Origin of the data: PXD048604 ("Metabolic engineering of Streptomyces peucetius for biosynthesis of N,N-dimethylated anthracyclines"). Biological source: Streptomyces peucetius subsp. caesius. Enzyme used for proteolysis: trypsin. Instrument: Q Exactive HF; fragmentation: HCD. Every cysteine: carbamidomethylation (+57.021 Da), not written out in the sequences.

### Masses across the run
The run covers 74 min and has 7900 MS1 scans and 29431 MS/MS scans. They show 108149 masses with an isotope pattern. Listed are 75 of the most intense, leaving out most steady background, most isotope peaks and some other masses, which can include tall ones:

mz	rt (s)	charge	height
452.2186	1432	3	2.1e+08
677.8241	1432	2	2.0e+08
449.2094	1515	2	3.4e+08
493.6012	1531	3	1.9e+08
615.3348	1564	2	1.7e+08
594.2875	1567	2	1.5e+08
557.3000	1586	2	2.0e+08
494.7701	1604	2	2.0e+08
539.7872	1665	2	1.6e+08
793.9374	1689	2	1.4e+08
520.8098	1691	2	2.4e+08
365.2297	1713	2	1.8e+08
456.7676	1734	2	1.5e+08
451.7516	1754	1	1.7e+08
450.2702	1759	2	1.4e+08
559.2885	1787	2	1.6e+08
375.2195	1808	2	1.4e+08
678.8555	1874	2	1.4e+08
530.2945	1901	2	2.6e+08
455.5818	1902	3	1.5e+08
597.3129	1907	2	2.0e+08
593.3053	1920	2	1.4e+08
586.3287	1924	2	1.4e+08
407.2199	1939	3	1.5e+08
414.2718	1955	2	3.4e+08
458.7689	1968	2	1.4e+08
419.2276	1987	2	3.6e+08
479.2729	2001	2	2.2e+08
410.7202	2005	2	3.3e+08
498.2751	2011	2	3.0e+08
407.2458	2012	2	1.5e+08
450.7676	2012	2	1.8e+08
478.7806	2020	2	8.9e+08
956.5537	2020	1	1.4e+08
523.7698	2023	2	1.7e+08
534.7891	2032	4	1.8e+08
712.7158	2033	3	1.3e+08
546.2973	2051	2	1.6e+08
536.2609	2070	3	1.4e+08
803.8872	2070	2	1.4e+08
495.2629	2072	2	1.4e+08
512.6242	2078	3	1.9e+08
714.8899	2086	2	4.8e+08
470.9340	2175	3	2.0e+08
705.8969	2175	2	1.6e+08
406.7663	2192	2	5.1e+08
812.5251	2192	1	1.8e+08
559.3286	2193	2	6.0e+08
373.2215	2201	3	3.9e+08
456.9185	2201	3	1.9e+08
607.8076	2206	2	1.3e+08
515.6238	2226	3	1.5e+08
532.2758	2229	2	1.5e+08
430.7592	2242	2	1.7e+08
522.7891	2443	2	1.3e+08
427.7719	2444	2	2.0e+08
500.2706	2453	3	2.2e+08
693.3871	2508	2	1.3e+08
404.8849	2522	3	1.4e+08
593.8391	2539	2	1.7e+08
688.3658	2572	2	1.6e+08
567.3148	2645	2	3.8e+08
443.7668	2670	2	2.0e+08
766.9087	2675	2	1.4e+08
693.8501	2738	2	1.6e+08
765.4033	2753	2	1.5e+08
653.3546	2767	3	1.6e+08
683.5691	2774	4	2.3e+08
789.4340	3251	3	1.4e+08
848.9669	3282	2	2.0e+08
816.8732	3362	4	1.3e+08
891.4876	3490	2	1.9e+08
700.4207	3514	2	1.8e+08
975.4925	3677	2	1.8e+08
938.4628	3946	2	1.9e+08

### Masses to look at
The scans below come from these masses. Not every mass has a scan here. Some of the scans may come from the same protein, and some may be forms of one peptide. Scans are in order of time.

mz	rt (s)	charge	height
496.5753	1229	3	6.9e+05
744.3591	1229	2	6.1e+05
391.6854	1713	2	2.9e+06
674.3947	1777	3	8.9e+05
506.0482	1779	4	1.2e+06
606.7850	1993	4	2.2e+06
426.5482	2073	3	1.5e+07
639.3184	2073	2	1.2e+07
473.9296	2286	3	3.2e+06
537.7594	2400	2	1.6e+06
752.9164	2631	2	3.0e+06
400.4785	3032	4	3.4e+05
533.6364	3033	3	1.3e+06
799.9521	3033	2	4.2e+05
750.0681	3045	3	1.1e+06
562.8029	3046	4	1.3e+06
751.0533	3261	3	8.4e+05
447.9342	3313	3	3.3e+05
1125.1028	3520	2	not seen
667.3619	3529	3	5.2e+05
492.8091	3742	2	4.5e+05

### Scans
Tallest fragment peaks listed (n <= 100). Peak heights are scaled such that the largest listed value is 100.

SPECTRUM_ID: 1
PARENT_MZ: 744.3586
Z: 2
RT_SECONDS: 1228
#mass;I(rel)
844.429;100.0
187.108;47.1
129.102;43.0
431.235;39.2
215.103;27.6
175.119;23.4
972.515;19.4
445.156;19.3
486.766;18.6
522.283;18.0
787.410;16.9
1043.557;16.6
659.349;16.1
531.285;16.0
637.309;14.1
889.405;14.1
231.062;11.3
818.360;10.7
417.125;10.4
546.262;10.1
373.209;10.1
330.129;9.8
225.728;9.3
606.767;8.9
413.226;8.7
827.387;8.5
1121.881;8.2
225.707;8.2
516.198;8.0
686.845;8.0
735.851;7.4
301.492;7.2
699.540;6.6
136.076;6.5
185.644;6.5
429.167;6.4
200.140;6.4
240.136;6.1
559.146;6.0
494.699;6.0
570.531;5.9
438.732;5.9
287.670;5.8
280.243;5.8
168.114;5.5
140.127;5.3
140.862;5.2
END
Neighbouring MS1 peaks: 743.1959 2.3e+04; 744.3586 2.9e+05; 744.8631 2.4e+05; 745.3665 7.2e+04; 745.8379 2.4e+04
First choice: DVDDAKGQLDQQR
Conf.: 99%
What each peak is: 175.119 -> y1, 431.235 -> y3, 546.262 -> y4, 659.349 -> y5, 787.410 -> y6, 844.429 -> y7, 972.515 -> y8, 486.766 -> y8²⁺, 1043.557 -> y9, 522.283 -> y9²⁺, 637.309 -> y11²⁺, 686.845 -> y12²⁺, 215.103 -> b2, 330.129 -> b3, 445.156 -> b4, 516.198 -> b5, 413.226 -> y3-H2O, 827.387 -> y7-NH3, 187.108 -> a2, 735.851 -> p-NH3²⁺, 200.140 -> int(AK), 231.062 -> int(DD)

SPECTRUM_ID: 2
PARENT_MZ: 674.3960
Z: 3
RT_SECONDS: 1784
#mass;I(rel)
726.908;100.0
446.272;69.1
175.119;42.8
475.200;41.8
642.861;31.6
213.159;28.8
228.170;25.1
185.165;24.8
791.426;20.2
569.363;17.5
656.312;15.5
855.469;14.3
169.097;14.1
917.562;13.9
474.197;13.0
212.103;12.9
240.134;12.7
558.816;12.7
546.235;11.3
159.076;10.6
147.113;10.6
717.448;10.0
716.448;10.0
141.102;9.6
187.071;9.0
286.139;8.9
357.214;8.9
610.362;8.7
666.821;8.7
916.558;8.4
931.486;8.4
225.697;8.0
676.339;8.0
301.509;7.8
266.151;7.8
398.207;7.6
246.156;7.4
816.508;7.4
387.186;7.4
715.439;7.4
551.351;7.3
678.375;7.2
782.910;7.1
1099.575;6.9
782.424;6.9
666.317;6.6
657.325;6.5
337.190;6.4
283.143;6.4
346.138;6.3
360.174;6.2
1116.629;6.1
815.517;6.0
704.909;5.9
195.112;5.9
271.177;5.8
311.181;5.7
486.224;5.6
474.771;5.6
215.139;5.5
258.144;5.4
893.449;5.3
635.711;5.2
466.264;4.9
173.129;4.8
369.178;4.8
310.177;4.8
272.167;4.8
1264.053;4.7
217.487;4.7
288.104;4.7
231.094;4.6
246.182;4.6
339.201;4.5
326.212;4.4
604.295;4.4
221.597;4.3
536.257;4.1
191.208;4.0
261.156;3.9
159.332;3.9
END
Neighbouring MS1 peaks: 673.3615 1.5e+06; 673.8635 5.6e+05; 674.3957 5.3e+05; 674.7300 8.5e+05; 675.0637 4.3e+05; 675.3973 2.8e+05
First choice: LVVKEPAPAPAPPPRPTGAR
Conf.: 99%
What each peak is: 175.119 -> y1, 246.156 -> y2, 474.771 -> y9²⁺, 1116.629 -> y11, 558.816 -> y11²⁺, 642.861 -> y13²⁺, 678.375 -> y14²⁺, 726.908 -> y15²⁺, 791.426 -> y16²⁺, 855.469 -> y17²⁺, 213.159 -> b2, 569.363 -> b5, 782.424 -> y16-H2O²⁺, 782.910 -> y16-NH3²⁺, 551.351 -> b5-H2O, 185.165 -> a2, 240.134 -> int(APA), 266.151 -> int(PAP), 339.201 -> int(VKE-H2O), 357.214 -> int(VKE)

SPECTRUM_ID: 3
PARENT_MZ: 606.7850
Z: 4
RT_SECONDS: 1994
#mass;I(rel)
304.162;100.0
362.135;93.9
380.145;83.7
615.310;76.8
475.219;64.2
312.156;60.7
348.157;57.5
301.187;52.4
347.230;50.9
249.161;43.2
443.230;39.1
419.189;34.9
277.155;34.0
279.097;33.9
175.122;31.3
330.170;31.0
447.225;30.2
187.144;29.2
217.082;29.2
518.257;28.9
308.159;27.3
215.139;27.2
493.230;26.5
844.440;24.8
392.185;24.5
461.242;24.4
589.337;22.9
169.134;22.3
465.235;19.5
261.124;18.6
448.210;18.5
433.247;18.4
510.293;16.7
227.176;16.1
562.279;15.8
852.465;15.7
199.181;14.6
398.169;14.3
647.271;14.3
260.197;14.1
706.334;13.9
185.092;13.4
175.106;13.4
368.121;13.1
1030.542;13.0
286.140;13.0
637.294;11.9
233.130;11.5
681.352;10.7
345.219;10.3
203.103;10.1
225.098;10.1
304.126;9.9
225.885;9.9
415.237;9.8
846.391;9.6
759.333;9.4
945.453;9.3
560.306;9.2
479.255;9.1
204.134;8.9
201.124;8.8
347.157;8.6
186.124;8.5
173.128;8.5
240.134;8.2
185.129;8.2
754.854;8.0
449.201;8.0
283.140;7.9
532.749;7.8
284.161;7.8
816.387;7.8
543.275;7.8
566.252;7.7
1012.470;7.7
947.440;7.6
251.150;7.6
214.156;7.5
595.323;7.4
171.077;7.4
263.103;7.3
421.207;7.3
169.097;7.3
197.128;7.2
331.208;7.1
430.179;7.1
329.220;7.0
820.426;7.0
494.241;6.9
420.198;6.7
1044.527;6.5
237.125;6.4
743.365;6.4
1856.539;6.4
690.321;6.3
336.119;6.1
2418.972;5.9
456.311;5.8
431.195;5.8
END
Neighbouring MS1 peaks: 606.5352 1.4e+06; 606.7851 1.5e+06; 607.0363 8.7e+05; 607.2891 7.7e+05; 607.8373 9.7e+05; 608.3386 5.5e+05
First choice: TTTYEHIVVHDDPANDPVDER with an M+1 precursor
Conf.: 90%
What each peak is: 175.122 -> y1, 304.162 -> y2, 419.189 -> y3, 518.257 -> y4, 615.310 -> y5, 308.159 -> y5²⁺, 1012.470 -> y9, 203.103 -> b2, 1044.527 -> b9, 706.334 -> b12²⁺, 754.854 -> b13²⁺, 185.092 -> b2-H2O, 286.140 -> b3-H2O, 449.201 -> b4-H2O, 175.106 -> a2, 283.140 -> int(PAN), 312.156 -> int(DPV), 368.121 -> int(HDD), 398.169 -> int(DPAN)

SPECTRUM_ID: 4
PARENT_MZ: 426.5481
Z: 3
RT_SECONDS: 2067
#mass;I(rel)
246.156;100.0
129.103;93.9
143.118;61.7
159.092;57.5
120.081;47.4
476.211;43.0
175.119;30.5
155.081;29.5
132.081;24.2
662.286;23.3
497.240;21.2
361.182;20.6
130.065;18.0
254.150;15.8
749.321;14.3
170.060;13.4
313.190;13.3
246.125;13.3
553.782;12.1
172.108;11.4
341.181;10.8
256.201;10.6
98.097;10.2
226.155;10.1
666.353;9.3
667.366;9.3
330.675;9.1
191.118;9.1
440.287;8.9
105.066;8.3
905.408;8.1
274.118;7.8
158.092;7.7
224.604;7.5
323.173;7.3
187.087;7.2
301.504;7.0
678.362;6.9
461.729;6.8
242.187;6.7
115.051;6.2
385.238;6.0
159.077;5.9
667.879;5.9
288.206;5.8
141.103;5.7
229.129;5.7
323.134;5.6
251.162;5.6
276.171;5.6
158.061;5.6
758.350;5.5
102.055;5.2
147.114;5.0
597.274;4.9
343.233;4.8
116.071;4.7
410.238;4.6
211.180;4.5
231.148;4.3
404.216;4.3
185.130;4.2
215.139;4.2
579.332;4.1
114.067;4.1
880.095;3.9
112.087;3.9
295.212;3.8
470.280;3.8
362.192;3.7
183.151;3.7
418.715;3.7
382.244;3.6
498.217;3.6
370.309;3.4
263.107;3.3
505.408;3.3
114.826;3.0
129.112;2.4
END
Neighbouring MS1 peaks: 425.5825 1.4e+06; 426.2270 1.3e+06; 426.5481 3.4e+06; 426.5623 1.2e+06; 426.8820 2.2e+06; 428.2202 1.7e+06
First choice: FKPGVSWDDAR
Conf.: 99%
What each peak is: 175.119 -> y1, 246.156 -> y2, 361.182 -> y3, 476.211 -> y4, 662.286 -> y5, 749.321 -> y6, 905.408 -> y8, 276.171 -> b2, 158.092 -> y1-NH3, 229.129 -> y2-NH3, 323.134 -> y5-NH3²⁺, 254.150 -> int(PGV), 341.181 -> int(PGVS), 382.244 -> int(KPGV), 112.087 -> imm. R-NH3, 120.081 -> imm. F, 129.112 -> imm. R, 159.092 -> imm. W

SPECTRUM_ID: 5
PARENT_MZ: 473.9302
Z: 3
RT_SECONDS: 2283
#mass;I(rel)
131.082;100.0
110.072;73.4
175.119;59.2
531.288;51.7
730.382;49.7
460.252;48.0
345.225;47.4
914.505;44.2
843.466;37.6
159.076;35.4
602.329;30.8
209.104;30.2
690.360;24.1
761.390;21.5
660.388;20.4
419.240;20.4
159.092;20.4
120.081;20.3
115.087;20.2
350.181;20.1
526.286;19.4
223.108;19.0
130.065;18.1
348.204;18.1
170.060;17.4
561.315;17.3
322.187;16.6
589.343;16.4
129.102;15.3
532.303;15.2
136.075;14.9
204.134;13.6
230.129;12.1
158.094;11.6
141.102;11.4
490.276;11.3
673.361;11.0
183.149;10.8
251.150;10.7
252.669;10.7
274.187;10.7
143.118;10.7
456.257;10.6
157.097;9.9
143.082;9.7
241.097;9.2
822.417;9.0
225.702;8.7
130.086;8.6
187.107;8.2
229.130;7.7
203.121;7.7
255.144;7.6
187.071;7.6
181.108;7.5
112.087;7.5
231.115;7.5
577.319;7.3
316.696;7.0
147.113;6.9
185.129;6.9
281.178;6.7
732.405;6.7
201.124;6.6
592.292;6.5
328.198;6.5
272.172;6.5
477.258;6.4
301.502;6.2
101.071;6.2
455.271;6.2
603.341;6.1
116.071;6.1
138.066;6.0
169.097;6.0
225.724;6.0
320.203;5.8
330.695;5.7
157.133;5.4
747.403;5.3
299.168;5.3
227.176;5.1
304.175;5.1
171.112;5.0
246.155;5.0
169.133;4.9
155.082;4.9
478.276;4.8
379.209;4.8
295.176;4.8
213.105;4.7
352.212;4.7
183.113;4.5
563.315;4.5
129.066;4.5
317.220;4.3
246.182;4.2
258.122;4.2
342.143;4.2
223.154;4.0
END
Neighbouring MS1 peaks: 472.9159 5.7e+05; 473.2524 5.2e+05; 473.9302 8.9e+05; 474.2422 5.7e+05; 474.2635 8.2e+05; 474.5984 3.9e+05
First choice: SAPLHALGAAADAVR
Conf.: 99%
Source protein: Cyclic dehypoxanthine futalosine synthase (mqnC, A0ABY6I9P9)
What each peak is: 175.119 -> y1, 274.187 -> y2, 345.225 -> y3, 460.252 -> y4, 531.288 -> y5, 602.329 -> y6, 673.361 -> y7, 730.382 -> y8, 843.466 -> y9, 914.505 -> y10, 526.286 -> y11²⁺, 159.076 -> b2, 158.094 -> y1-NH3, 328.198 -> y3-NH3, 131.082 -> a2, 101.071 -> int(GA-CO), 115.087 -> int(AA-CO), 129.066 -> int(GA), 141.102 -> int(AP-CO), 143.082 -> int(AA), 143.118 -> int(LG-CO), 157.133 -> int(AL-CO), 169.097 -> int(AP), 171.112 -> int(LG), 181.108 -> int(HA-CO), 185.129 -> int(AL), 187.071 -> int(AD), 209.104 -> int(HA), 223.154 -> int(LH-CO), 251.150 -> int(LH), 322.187 -> int(LHA), 348.204 -> int(PLH), 379.209 -> int(HALG), 419.240 -> int(APLH), 589.343 -> int(PLHALG), 110.072 -> imm. H, 112.087 -> imm. R-NH3

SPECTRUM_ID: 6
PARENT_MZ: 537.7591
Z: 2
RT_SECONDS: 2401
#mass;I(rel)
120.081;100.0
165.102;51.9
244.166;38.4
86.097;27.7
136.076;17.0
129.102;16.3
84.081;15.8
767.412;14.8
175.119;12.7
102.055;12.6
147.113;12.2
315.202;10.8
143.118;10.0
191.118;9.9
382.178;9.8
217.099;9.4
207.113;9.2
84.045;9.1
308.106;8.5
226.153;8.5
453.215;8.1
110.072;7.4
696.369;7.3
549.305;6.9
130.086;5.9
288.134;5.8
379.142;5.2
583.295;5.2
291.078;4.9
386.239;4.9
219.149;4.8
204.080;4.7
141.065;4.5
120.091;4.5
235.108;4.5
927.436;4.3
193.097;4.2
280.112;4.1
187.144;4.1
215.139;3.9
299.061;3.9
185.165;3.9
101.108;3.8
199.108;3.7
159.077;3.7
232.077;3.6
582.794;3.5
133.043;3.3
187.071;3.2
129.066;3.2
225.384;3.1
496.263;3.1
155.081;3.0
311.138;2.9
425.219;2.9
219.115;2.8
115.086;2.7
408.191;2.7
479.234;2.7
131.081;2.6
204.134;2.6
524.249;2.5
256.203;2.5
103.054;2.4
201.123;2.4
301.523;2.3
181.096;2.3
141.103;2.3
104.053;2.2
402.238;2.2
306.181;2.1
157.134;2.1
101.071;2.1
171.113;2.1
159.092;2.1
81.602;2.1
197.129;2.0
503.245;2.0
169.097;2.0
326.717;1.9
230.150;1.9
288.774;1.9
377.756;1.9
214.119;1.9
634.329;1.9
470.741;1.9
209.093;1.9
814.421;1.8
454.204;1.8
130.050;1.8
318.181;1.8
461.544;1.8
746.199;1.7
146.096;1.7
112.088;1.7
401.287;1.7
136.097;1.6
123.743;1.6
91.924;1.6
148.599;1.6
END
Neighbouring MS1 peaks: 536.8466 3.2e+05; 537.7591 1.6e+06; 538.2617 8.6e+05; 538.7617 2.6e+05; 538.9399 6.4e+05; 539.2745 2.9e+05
First choice: FCAFYAAPK
Conf.: 99%
Source protein: Cyclic dehypoxanthine futalosine synthase (mqnC, A0ABY6I9P9)
What each peak is: 147.113 -> y1, 244.166 -> y2, 315.202 -> y3, 386.239 -> y4, 549.305 -> y5, 696.369 -> y6, 767.412 -> y7, 927.436 -> y8, 308.106 -> b2, 379.142 -> b3, 129.102 -> y1-H2O, 130.086 -> y1-NH3, 226.153 -> y2-H2O, 280.112 -> a2, 382.178 -> int(AFY), 453.215 -> int(AFYA), 84.081 -> imm. K-NH3, 101.108 -> imm. K, 120.081 -> imm. F, 133.043 -> imm. C(cam), 136.076 -> imm. Y

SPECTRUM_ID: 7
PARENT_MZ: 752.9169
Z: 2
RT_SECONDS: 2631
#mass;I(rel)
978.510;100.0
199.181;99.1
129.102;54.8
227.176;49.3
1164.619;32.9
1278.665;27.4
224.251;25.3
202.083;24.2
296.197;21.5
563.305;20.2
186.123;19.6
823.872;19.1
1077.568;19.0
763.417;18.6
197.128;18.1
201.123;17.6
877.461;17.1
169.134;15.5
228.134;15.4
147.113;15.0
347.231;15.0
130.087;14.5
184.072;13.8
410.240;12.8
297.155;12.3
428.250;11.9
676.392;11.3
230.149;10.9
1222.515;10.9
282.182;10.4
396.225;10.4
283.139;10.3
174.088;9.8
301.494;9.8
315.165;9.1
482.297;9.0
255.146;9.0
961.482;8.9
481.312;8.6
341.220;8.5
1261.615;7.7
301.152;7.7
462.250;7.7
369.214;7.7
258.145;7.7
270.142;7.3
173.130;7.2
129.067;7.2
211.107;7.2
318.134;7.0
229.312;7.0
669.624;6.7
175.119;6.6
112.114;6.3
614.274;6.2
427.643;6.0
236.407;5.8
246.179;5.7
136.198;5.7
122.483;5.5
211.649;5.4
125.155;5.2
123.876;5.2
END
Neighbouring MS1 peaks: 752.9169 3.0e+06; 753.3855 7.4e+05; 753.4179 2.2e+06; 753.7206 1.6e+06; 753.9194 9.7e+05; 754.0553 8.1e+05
First choice: ILNSVTNSLTDTVK
Conf.: 99%
What each peak is: 147.113 -> y1, 246.179 -> y2, 347.231 -> y3, 462.250 -> y4, 563.305 -> y5, 676.392 -> y6, 763.417 -> y7, 877.461 -> y8, 978.510 -> y9, 1077.568 -> y10, 1164.619 -> y11, 1278.665 -> y12, 227.176 -> b2, 341.220 -> b3, 428.250 -> b4, 129.102 -> y1-H2O, 130.087 -> y1-NH3, 961.482 -> y9-NH3, 1261.615 -> y12-NH3, 410.240 -> b4-H2O, 199.181 -> a2, 173.130 -> int(VT-CO), 174.088 -> int(NS-CO), 184.072 -> int(NS-H2O), 201.123 -> int(VT), 202.083 -> int(NS), 228.134 -> int(LN), 283.139 -> int(NSV-H2O), 297.155 -> int(LNS-H2O), 301.152 -> int(NSV), 315.165 -> int(LNS)

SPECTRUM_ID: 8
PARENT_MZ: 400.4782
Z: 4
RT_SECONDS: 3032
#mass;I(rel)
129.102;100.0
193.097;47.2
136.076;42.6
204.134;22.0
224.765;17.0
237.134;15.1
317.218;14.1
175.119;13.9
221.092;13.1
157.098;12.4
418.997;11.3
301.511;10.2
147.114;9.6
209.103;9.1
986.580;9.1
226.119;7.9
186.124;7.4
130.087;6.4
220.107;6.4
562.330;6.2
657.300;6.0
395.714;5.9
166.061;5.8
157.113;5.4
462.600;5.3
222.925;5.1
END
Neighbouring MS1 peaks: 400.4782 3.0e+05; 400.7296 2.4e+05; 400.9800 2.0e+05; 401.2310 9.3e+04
First choice: GVGYVHAEIDKLLGK
Conf.: 99%
What each peak is: 147.114 -> y1, 204.134 -> y2, 317.218 -> y3, 562.330 -> y10²⁺, 462.600 -> y12³⁺, 157.098 -> b2, 130.087 -> y1-NH3, 129.102 -> a2, 186.124 -> a3, 193.097 -> int(GY-CO), 209.103 -> int(HA), 221.092 -> int(GY), 237.134 -> int(VH), 136.076 -> imm. Y

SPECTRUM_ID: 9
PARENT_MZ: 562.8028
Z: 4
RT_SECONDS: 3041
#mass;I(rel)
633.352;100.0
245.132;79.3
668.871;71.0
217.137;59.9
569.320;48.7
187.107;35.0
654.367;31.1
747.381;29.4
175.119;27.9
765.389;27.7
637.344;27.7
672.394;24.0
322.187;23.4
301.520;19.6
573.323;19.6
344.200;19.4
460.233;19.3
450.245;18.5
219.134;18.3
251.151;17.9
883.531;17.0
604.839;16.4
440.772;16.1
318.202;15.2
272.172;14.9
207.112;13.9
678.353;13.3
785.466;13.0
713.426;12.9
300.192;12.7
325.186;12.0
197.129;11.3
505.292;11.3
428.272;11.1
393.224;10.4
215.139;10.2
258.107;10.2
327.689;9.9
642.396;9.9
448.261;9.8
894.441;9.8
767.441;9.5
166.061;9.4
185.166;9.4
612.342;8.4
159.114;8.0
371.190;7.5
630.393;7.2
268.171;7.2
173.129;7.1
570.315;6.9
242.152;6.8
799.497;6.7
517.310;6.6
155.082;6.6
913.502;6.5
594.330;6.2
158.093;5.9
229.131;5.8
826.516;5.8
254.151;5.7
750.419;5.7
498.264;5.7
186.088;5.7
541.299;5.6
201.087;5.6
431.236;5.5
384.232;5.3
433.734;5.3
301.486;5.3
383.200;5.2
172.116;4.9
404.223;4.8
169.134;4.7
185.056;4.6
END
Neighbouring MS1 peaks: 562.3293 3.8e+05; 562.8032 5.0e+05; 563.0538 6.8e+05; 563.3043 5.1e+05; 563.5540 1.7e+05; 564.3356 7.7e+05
First choice: IHAAGLDSFAGAGAELLPERPR
Conf.: 99%
Source protein: Cyclic dehypoxanthine futalosine synthase (mqnC, A0ABY6I9P9)
What each peak is: 175.119 -> y1, 272.172 -> y2, 428.272 -> y3, 654.367 -> y5, 327.689 -> y5²⁺, 767.441 -> y6, 384.232 -> y6²⁺, 440.772 -> y7²⁺, 505.292 -> y8²⁺, 569.320 -> y10²⁺, 604.839 -> y11²⁺, 633.352 -> y12²⁺, 668.871 -> y13²⁺, 251.151 -> b2, 322.187 -> b3, 393.224 -> b4, 450.245 -> b5, 678.353 -> b7, 765.389 -> b8, 383.200 -> b8²⁺, 158.093 -> y1-NH3, 637.344 -> y5-NH3, 750.419 -> y6-NH3, 747.381 -> b8-H2O, 894.441 -> b9-H2O, 186.088 -> int(GAG), 201.087 -> int(AE), 258.107 -> int(GAE), 371.190 -> int(GAEL)

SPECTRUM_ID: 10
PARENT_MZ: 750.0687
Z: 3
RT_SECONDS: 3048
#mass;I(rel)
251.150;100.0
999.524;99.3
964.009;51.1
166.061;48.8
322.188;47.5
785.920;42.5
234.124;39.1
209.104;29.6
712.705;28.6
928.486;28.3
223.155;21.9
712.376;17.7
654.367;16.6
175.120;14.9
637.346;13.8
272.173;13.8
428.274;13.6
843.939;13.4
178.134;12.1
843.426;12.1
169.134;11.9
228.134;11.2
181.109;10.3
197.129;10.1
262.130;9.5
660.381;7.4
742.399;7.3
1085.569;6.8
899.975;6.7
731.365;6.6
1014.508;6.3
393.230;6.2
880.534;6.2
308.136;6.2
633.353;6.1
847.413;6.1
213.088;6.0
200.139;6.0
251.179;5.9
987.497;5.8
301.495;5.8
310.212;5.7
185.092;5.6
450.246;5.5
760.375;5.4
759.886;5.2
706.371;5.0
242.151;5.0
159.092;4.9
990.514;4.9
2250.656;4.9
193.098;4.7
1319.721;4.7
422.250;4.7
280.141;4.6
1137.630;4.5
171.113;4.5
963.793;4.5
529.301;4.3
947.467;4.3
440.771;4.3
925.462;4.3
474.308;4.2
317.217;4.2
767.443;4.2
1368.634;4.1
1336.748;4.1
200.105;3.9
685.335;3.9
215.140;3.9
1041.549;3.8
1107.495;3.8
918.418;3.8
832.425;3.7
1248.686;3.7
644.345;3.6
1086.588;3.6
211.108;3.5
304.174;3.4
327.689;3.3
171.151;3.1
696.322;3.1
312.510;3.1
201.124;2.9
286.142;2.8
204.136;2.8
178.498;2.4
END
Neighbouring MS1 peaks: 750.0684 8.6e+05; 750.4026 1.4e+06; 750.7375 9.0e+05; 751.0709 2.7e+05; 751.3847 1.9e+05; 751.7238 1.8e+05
Same neutral mass as scan 9, at another charge and at about the same time. The peaks in common include that scan's y1, y2, y3, y5, y5²⁺, y6, y7²⁺ and y12²⁺.
First choice: IHAAGLDSFAGAGAELLPERPR
Conf.: 99%
Source protein: Cyclic dehypoxanthine futalosine synthase (mqnC, A0ABY6I9P9)
What each peak is: 175.120 -> y1, 272.173 -> y2, 428.274 -> y3, 654.367 -> y5, 327.689 -> y5²⁺, 767.443 -> y6, 880.534 -> y7, 440.771 -> y7²⁺, 1137.630 -> y10, 633.353 -> y12²⁺, 1336.748 -> y13, 742.399 -> y14²⁺, 785.920 -> y15²⁺, 843.426 -> y16²⁺, 899.975 -> y17²⁺, 928.486 -> y18²⁺, 964.009 -> y19²⁺, 999.524 -> y20²⁺, 712.376 -> y21³⁺, 251.150 -> b2, 322.188 -> b3, 393.230 -> b4, 450.246 -> b5, 1368.634 -> b15, 637.346 -> y5-NH3, 1248.686 -> y12-NH3, 1319.721 -> y13-NH3, 990.514 -> y20-H2O²⁺, 304.174 -> b3-H2O, 223.155 -> a2, 422.250 -> a5, 171.113 -> int(GL), 181.109 -> int(HA-CO), 200.105 -> int(AAG), 209.104 -> int(HA), 242.151 -> int(AGL), 280.141 -> int(HAA), 286.142 -> int(GLD), 712.705 -> y21³⁺ 13C

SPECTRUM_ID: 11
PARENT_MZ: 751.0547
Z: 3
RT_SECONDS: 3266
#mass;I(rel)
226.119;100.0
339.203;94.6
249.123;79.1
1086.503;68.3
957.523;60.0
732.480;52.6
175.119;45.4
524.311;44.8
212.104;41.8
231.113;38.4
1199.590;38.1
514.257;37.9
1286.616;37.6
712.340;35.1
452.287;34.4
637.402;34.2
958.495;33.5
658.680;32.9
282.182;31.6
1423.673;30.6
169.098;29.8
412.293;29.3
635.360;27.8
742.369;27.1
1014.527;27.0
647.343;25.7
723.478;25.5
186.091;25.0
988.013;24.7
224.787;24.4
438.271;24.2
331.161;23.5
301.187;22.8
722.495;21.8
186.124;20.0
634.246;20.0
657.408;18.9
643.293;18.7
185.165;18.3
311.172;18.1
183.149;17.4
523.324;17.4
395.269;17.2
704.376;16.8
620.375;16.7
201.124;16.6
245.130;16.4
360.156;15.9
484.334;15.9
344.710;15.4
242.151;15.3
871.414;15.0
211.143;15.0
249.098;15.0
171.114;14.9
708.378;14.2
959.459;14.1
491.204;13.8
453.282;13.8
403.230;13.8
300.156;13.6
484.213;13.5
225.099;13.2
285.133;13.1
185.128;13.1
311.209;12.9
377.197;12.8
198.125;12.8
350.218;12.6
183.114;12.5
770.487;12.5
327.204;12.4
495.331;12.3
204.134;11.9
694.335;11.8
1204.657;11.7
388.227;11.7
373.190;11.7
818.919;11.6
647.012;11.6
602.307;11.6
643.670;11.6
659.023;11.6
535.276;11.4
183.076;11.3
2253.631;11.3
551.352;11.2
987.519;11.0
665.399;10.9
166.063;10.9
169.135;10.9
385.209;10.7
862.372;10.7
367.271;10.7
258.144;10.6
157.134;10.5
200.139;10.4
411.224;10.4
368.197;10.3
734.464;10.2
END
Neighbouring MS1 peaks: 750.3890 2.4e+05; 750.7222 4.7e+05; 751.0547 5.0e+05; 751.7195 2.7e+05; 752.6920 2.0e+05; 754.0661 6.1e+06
First choice: EFPQLVIHSLGASEVEHMAR with an M+1 precursor
Conf.: 99%
Source protein: Cyclic dehypoxanthine futalosine synthase (mqnC, A0ABY6I9P9)
What each peak is: 175.119 -> y1, 377.197 -> y3, 514.257 -> y4, 643.293 -> y5, 742.369 -> y6, 871.414 -> y7, 1086.503 -> y10, 1199.590 -> y11, 1286.616 -> y12, 1423.673 -> y13, 712.340 -> y13²⁺, 987.519 -> y18²⁺, 658.680 -> y18³⁺, 484.213 -> b4-H2O, 1204.657 -> b11-NH3, 249.123 -> a2, 242.151 -> int(LGA), 258.144 -> int(SLG), 339.203 -> int(PQL), 350.218 -> int(VIH), 373.190 -> int(FPQ), 438.271 -> int(PQLV), 551.352 -> int(PQLVI), 988.013 -> y18²⁺ 13C

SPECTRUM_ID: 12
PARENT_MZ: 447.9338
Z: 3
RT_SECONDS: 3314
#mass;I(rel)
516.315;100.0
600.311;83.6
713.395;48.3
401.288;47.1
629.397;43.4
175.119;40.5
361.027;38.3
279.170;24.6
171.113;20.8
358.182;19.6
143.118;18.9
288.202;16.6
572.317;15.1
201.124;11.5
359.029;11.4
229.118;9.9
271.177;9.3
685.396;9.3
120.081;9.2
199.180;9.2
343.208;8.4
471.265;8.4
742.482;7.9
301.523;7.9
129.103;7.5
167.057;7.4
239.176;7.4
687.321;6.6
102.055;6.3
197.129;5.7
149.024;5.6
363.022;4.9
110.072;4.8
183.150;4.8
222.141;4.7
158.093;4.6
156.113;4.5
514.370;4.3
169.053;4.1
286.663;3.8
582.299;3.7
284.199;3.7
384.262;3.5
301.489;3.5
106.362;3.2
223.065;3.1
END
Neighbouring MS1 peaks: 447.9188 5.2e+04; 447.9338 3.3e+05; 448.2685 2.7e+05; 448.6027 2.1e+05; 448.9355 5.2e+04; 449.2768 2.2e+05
First choice: SNRLEIIDLIR
Conf.: 99%
Source protein: Cyclic dehypoxanthine futalosine synthase (mqnC, A0ABY6I9P9)
What each peak is: 175.119 -> y1, 288.202 -> y2, 401.288 -> y3, 516.315 -> y4, 629.397 -> y5, 742.482 -> y6, 358.182 -> b3, 471.265 -> b4, 600.311 -> b5, 713.395 -> b6, 158.093 -> y1-NH3, 271.177 -> y2-NH3, 384.262 -> y3-NH3, 582.299 -> b5-H2O, 572.317 -> a5, 685.396 -> a6, 201.124 -> int(ID-CO), 229.118 -> int(ID), 102.055 -> imm. E

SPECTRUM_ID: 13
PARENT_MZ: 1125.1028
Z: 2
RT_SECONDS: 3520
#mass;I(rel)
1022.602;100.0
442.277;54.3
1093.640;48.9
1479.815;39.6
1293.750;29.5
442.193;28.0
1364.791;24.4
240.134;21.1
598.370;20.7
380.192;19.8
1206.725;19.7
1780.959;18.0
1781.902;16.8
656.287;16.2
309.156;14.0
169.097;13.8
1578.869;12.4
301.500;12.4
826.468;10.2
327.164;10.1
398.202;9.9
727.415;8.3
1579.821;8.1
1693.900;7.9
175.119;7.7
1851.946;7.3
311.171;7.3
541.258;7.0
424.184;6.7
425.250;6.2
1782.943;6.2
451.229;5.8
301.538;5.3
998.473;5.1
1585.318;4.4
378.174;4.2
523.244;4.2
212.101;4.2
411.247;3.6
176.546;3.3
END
First choice: ASAPAASDVDASLAPVVEGVPGLR
Conf.: 90%
What each peak is: 175.119 -> y1, 442.277 -> y4, 598.370 -> y6, 727.415 -> y7, 826.468 -> y8, 1022.602 -> y10, 1093.640 -> y11, 1206.725 -> y12, 1293.750 -> y13, 1364.791 -> y14, 1479.815 -> y15, 1578.869 -> y16, 1693.900 -> y17, 1780.959 -> y18, 1851.946 -> y19, 327.164 -> b4, 398.202 -> b5, 425.250 -> y4-NH3, 212.101 -> b3-H2O, 309.156 -> b4-H2O, 380.192 -> b5-H2O, 451.229 -> b6-H2O, 169.097 -> int(AP), 240.134 -> int(APA), 311.171 -> int(APAA), 442.193 -> int(PAASD), 541.258 -> int(PAASDV)

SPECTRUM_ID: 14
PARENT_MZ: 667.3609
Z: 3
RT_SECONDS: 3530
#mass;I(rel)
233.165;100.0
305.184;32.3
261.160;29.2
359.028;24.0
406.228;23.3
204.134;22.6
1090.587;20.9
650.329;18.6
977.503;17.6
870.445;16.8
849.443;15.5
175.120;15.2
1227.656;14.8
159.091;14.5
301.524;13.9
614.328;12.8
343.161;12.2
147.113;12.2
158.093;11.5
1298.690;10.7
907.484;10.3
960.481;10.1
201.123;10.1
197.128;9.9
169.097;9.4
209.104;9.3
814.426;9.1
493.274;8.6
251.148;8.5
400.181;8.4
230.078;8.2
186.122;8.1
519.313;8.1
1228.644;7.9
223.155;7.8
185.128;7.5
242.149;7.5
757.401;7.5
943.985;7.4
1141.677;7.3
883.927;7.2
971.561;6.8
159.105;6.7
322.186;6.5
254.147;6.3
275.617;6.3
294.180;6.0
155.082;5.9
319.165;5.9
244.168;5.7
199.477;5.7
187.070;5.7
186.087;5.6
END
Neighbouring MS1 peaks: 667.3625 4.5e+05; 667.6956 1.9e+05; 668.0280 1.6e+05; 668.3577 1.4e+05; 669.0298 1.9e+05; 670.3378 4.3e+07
First choice: LFLDNVAHIQGSWLTTGK
Conf.: 50%
Alternative assignments: IFLDNVAHIQGSWLTTGK (confidence 50%)
The I/L forms fit the peaks equally well.
Source protein: Cyclic dehypoxanthine futalosine synthase (mqnC, A0ABY6I9P9)
What each peak is, taking the likeliest candidate: 147.113 -> y1, 204.134 -> y2, 305.184 -> y3, 406.228 -> y4, 519.313 -> y5, 849.443 -> y8, 977.503 -> y9, 1090.587 -> y10, 1227.656 -> y11, 614.328 -> y11²⁺, 1298.690 -> y12, 870.445 -> y16²⁺, 943.985 -> y17²⁺, 261.160 -> b2, 186.122 -> y2-H2O, 960.481 -> y9-NH3, 233.165 -> a2, 158.093 -> int(QG-CO), 186.087 -> int(QG), 209.104 -> int(AH), 223.155 -> int(HI-CO), 230.078 -> int(DN), 242.149 -> int(IQ), 251.148 -> int(HI), 322.186 -> int(AHI), 343.161 -> int(LDN), 400.181 -> int(DNVA), 159.091 -> imm. W

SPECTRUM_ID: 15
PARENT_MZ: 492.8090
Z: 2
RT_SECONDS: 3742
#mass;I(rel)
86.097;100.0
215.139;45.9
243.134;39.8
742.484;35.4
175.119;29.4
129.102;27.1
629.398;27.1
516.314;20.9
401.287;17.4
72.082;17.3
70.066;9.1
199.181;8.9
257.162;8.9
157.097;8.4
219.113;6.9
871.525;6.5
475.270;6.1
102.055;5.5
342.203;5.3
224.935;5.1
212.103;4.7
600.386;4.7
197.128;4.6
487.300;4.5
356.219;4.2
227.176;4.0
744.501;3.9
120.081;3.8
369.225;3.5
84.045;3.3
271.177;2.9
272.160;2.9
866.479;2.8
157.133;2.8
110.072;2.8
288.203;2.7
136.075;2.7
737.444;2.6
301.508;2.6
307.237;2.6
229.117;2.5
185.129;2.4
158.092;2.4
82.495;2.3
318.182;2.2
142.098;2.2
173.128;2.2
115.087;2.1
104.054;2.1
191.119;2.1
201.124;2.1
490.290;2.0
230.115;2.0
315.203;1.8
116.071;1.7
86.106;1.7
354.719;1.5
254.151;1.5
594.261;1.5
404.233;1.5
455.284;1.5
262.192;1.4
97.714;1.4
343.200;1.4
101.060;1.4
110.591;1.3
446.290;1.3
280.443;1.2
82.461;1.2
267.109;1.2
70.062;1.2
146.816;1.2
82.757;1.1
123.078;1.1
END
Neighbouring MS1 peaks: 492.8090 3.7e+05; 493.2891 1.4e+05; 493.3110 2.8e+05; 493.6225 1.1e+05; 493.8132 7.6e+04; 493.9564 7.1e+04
Against scan 12, this peptide measures about 357.18 Da lighter. Shared peaks include scan 12's y1, y2, y3, y4, y5 and y6. Shifted by that mass: that scan's b5 to 243.134 (b2 here), b6 to 356.219 (b3 here).
First choice: LEIIDLIR
Conf.: 99%
Source protein: Cyclic dehypoxanthine futalosine synthase (mqnC, A0ABY6I9P9)
What each peak is: 175.119 -> y1, 288.203 -> y2, 401.287 -> y3, 516.314 -> y4, 629.398 -> y5, 315.203 -> y5²⁺, 742.484 -> y6, 871.525 -> y7, 243.134 -> b2, 356.219 -> b3, 158.092 -> y1-NH3, 271.177 -> y2-NH3, 215.139 -> a2, 199.181 -> int(II-CO), 201.124 -> int(ID-CO), 227.176 -> int(II), 229.117 -> int(ID), 342.203 -> int(IID), 455.284 -> int(IIDL), 84.045 -> imm. E-H2O, 86.097 -> imm. L/I, 102.055 -> imm. E
Probable co-eluting peptide: GVASALLEHIAAVAR/3 at m/z 493.29, with 157.097 -> b2, 487.300 -> y5, 600.386 -> y6, 737.444 -> y7, 866.479 -> y8

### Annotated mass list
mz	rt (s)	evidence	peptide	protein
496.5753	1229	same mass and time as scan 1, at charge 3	DVDDAKGQLDQQR	-
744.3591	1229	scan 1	DVDDAKGQLDQQR	-
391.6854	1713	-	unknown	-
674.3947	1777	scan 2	LVVKEPAPAPAPPPRPTGAR	-
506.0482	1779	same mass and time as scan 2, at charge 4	LVVKEPAPAPAPPPRPTGAR	-
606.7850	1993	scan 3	TTTYEHIVVHDDPANDPVDER with an M+1 precursor	-
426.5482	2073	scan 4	FKPGVSWDDAR	-
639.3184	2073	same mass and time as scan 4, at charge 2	FKPGVSWDDAR	-
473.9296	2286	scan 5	SAPLHALGAAADAVR	mqnC
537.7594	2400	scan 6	FCAFYAAPK	mqnC
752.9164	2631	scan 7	ILNSVTNSLTDTVK	-
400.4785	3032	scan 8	GVGYVHAEIDKLLGK	-
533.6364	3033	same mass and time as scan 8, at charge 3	GVGYVHAEIDKLLGK	-
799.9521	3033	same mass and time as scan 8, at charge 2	GVGYVHAEIDKLLGK	-
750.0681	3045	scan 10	IHAAGLDSFAGAGAELLPERPR	mqnC
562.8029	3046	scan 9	IHAAGLDSFAGAGAELLPERPR	mqnC
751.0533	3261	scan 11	EFPQLVIHSLGASEVEHMAR with an M+1 precursor	mqnC
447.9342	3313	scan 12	SNRLEIIDLIR	mqnC
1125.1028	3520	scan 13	ASAPAASDVDASLAPVVEGVPGLR	-
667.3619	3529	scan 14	LFLDNVAHIQGSWLTTGK (I or L uncertain)	mqnC
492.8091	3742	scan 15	LEIIDLIR	mqnC

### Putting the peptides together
- Scans 5, 6, 9, 10, 11, 12, 14 and 15: 7 peptides of Cyclic dehypoxanthine futalosine synthase (mqnC, A0ABY6I9P9). These scans cover residues 31-45, 76-84, 137-156, 169-190, 284-301 and 334-344 of its 399 residues.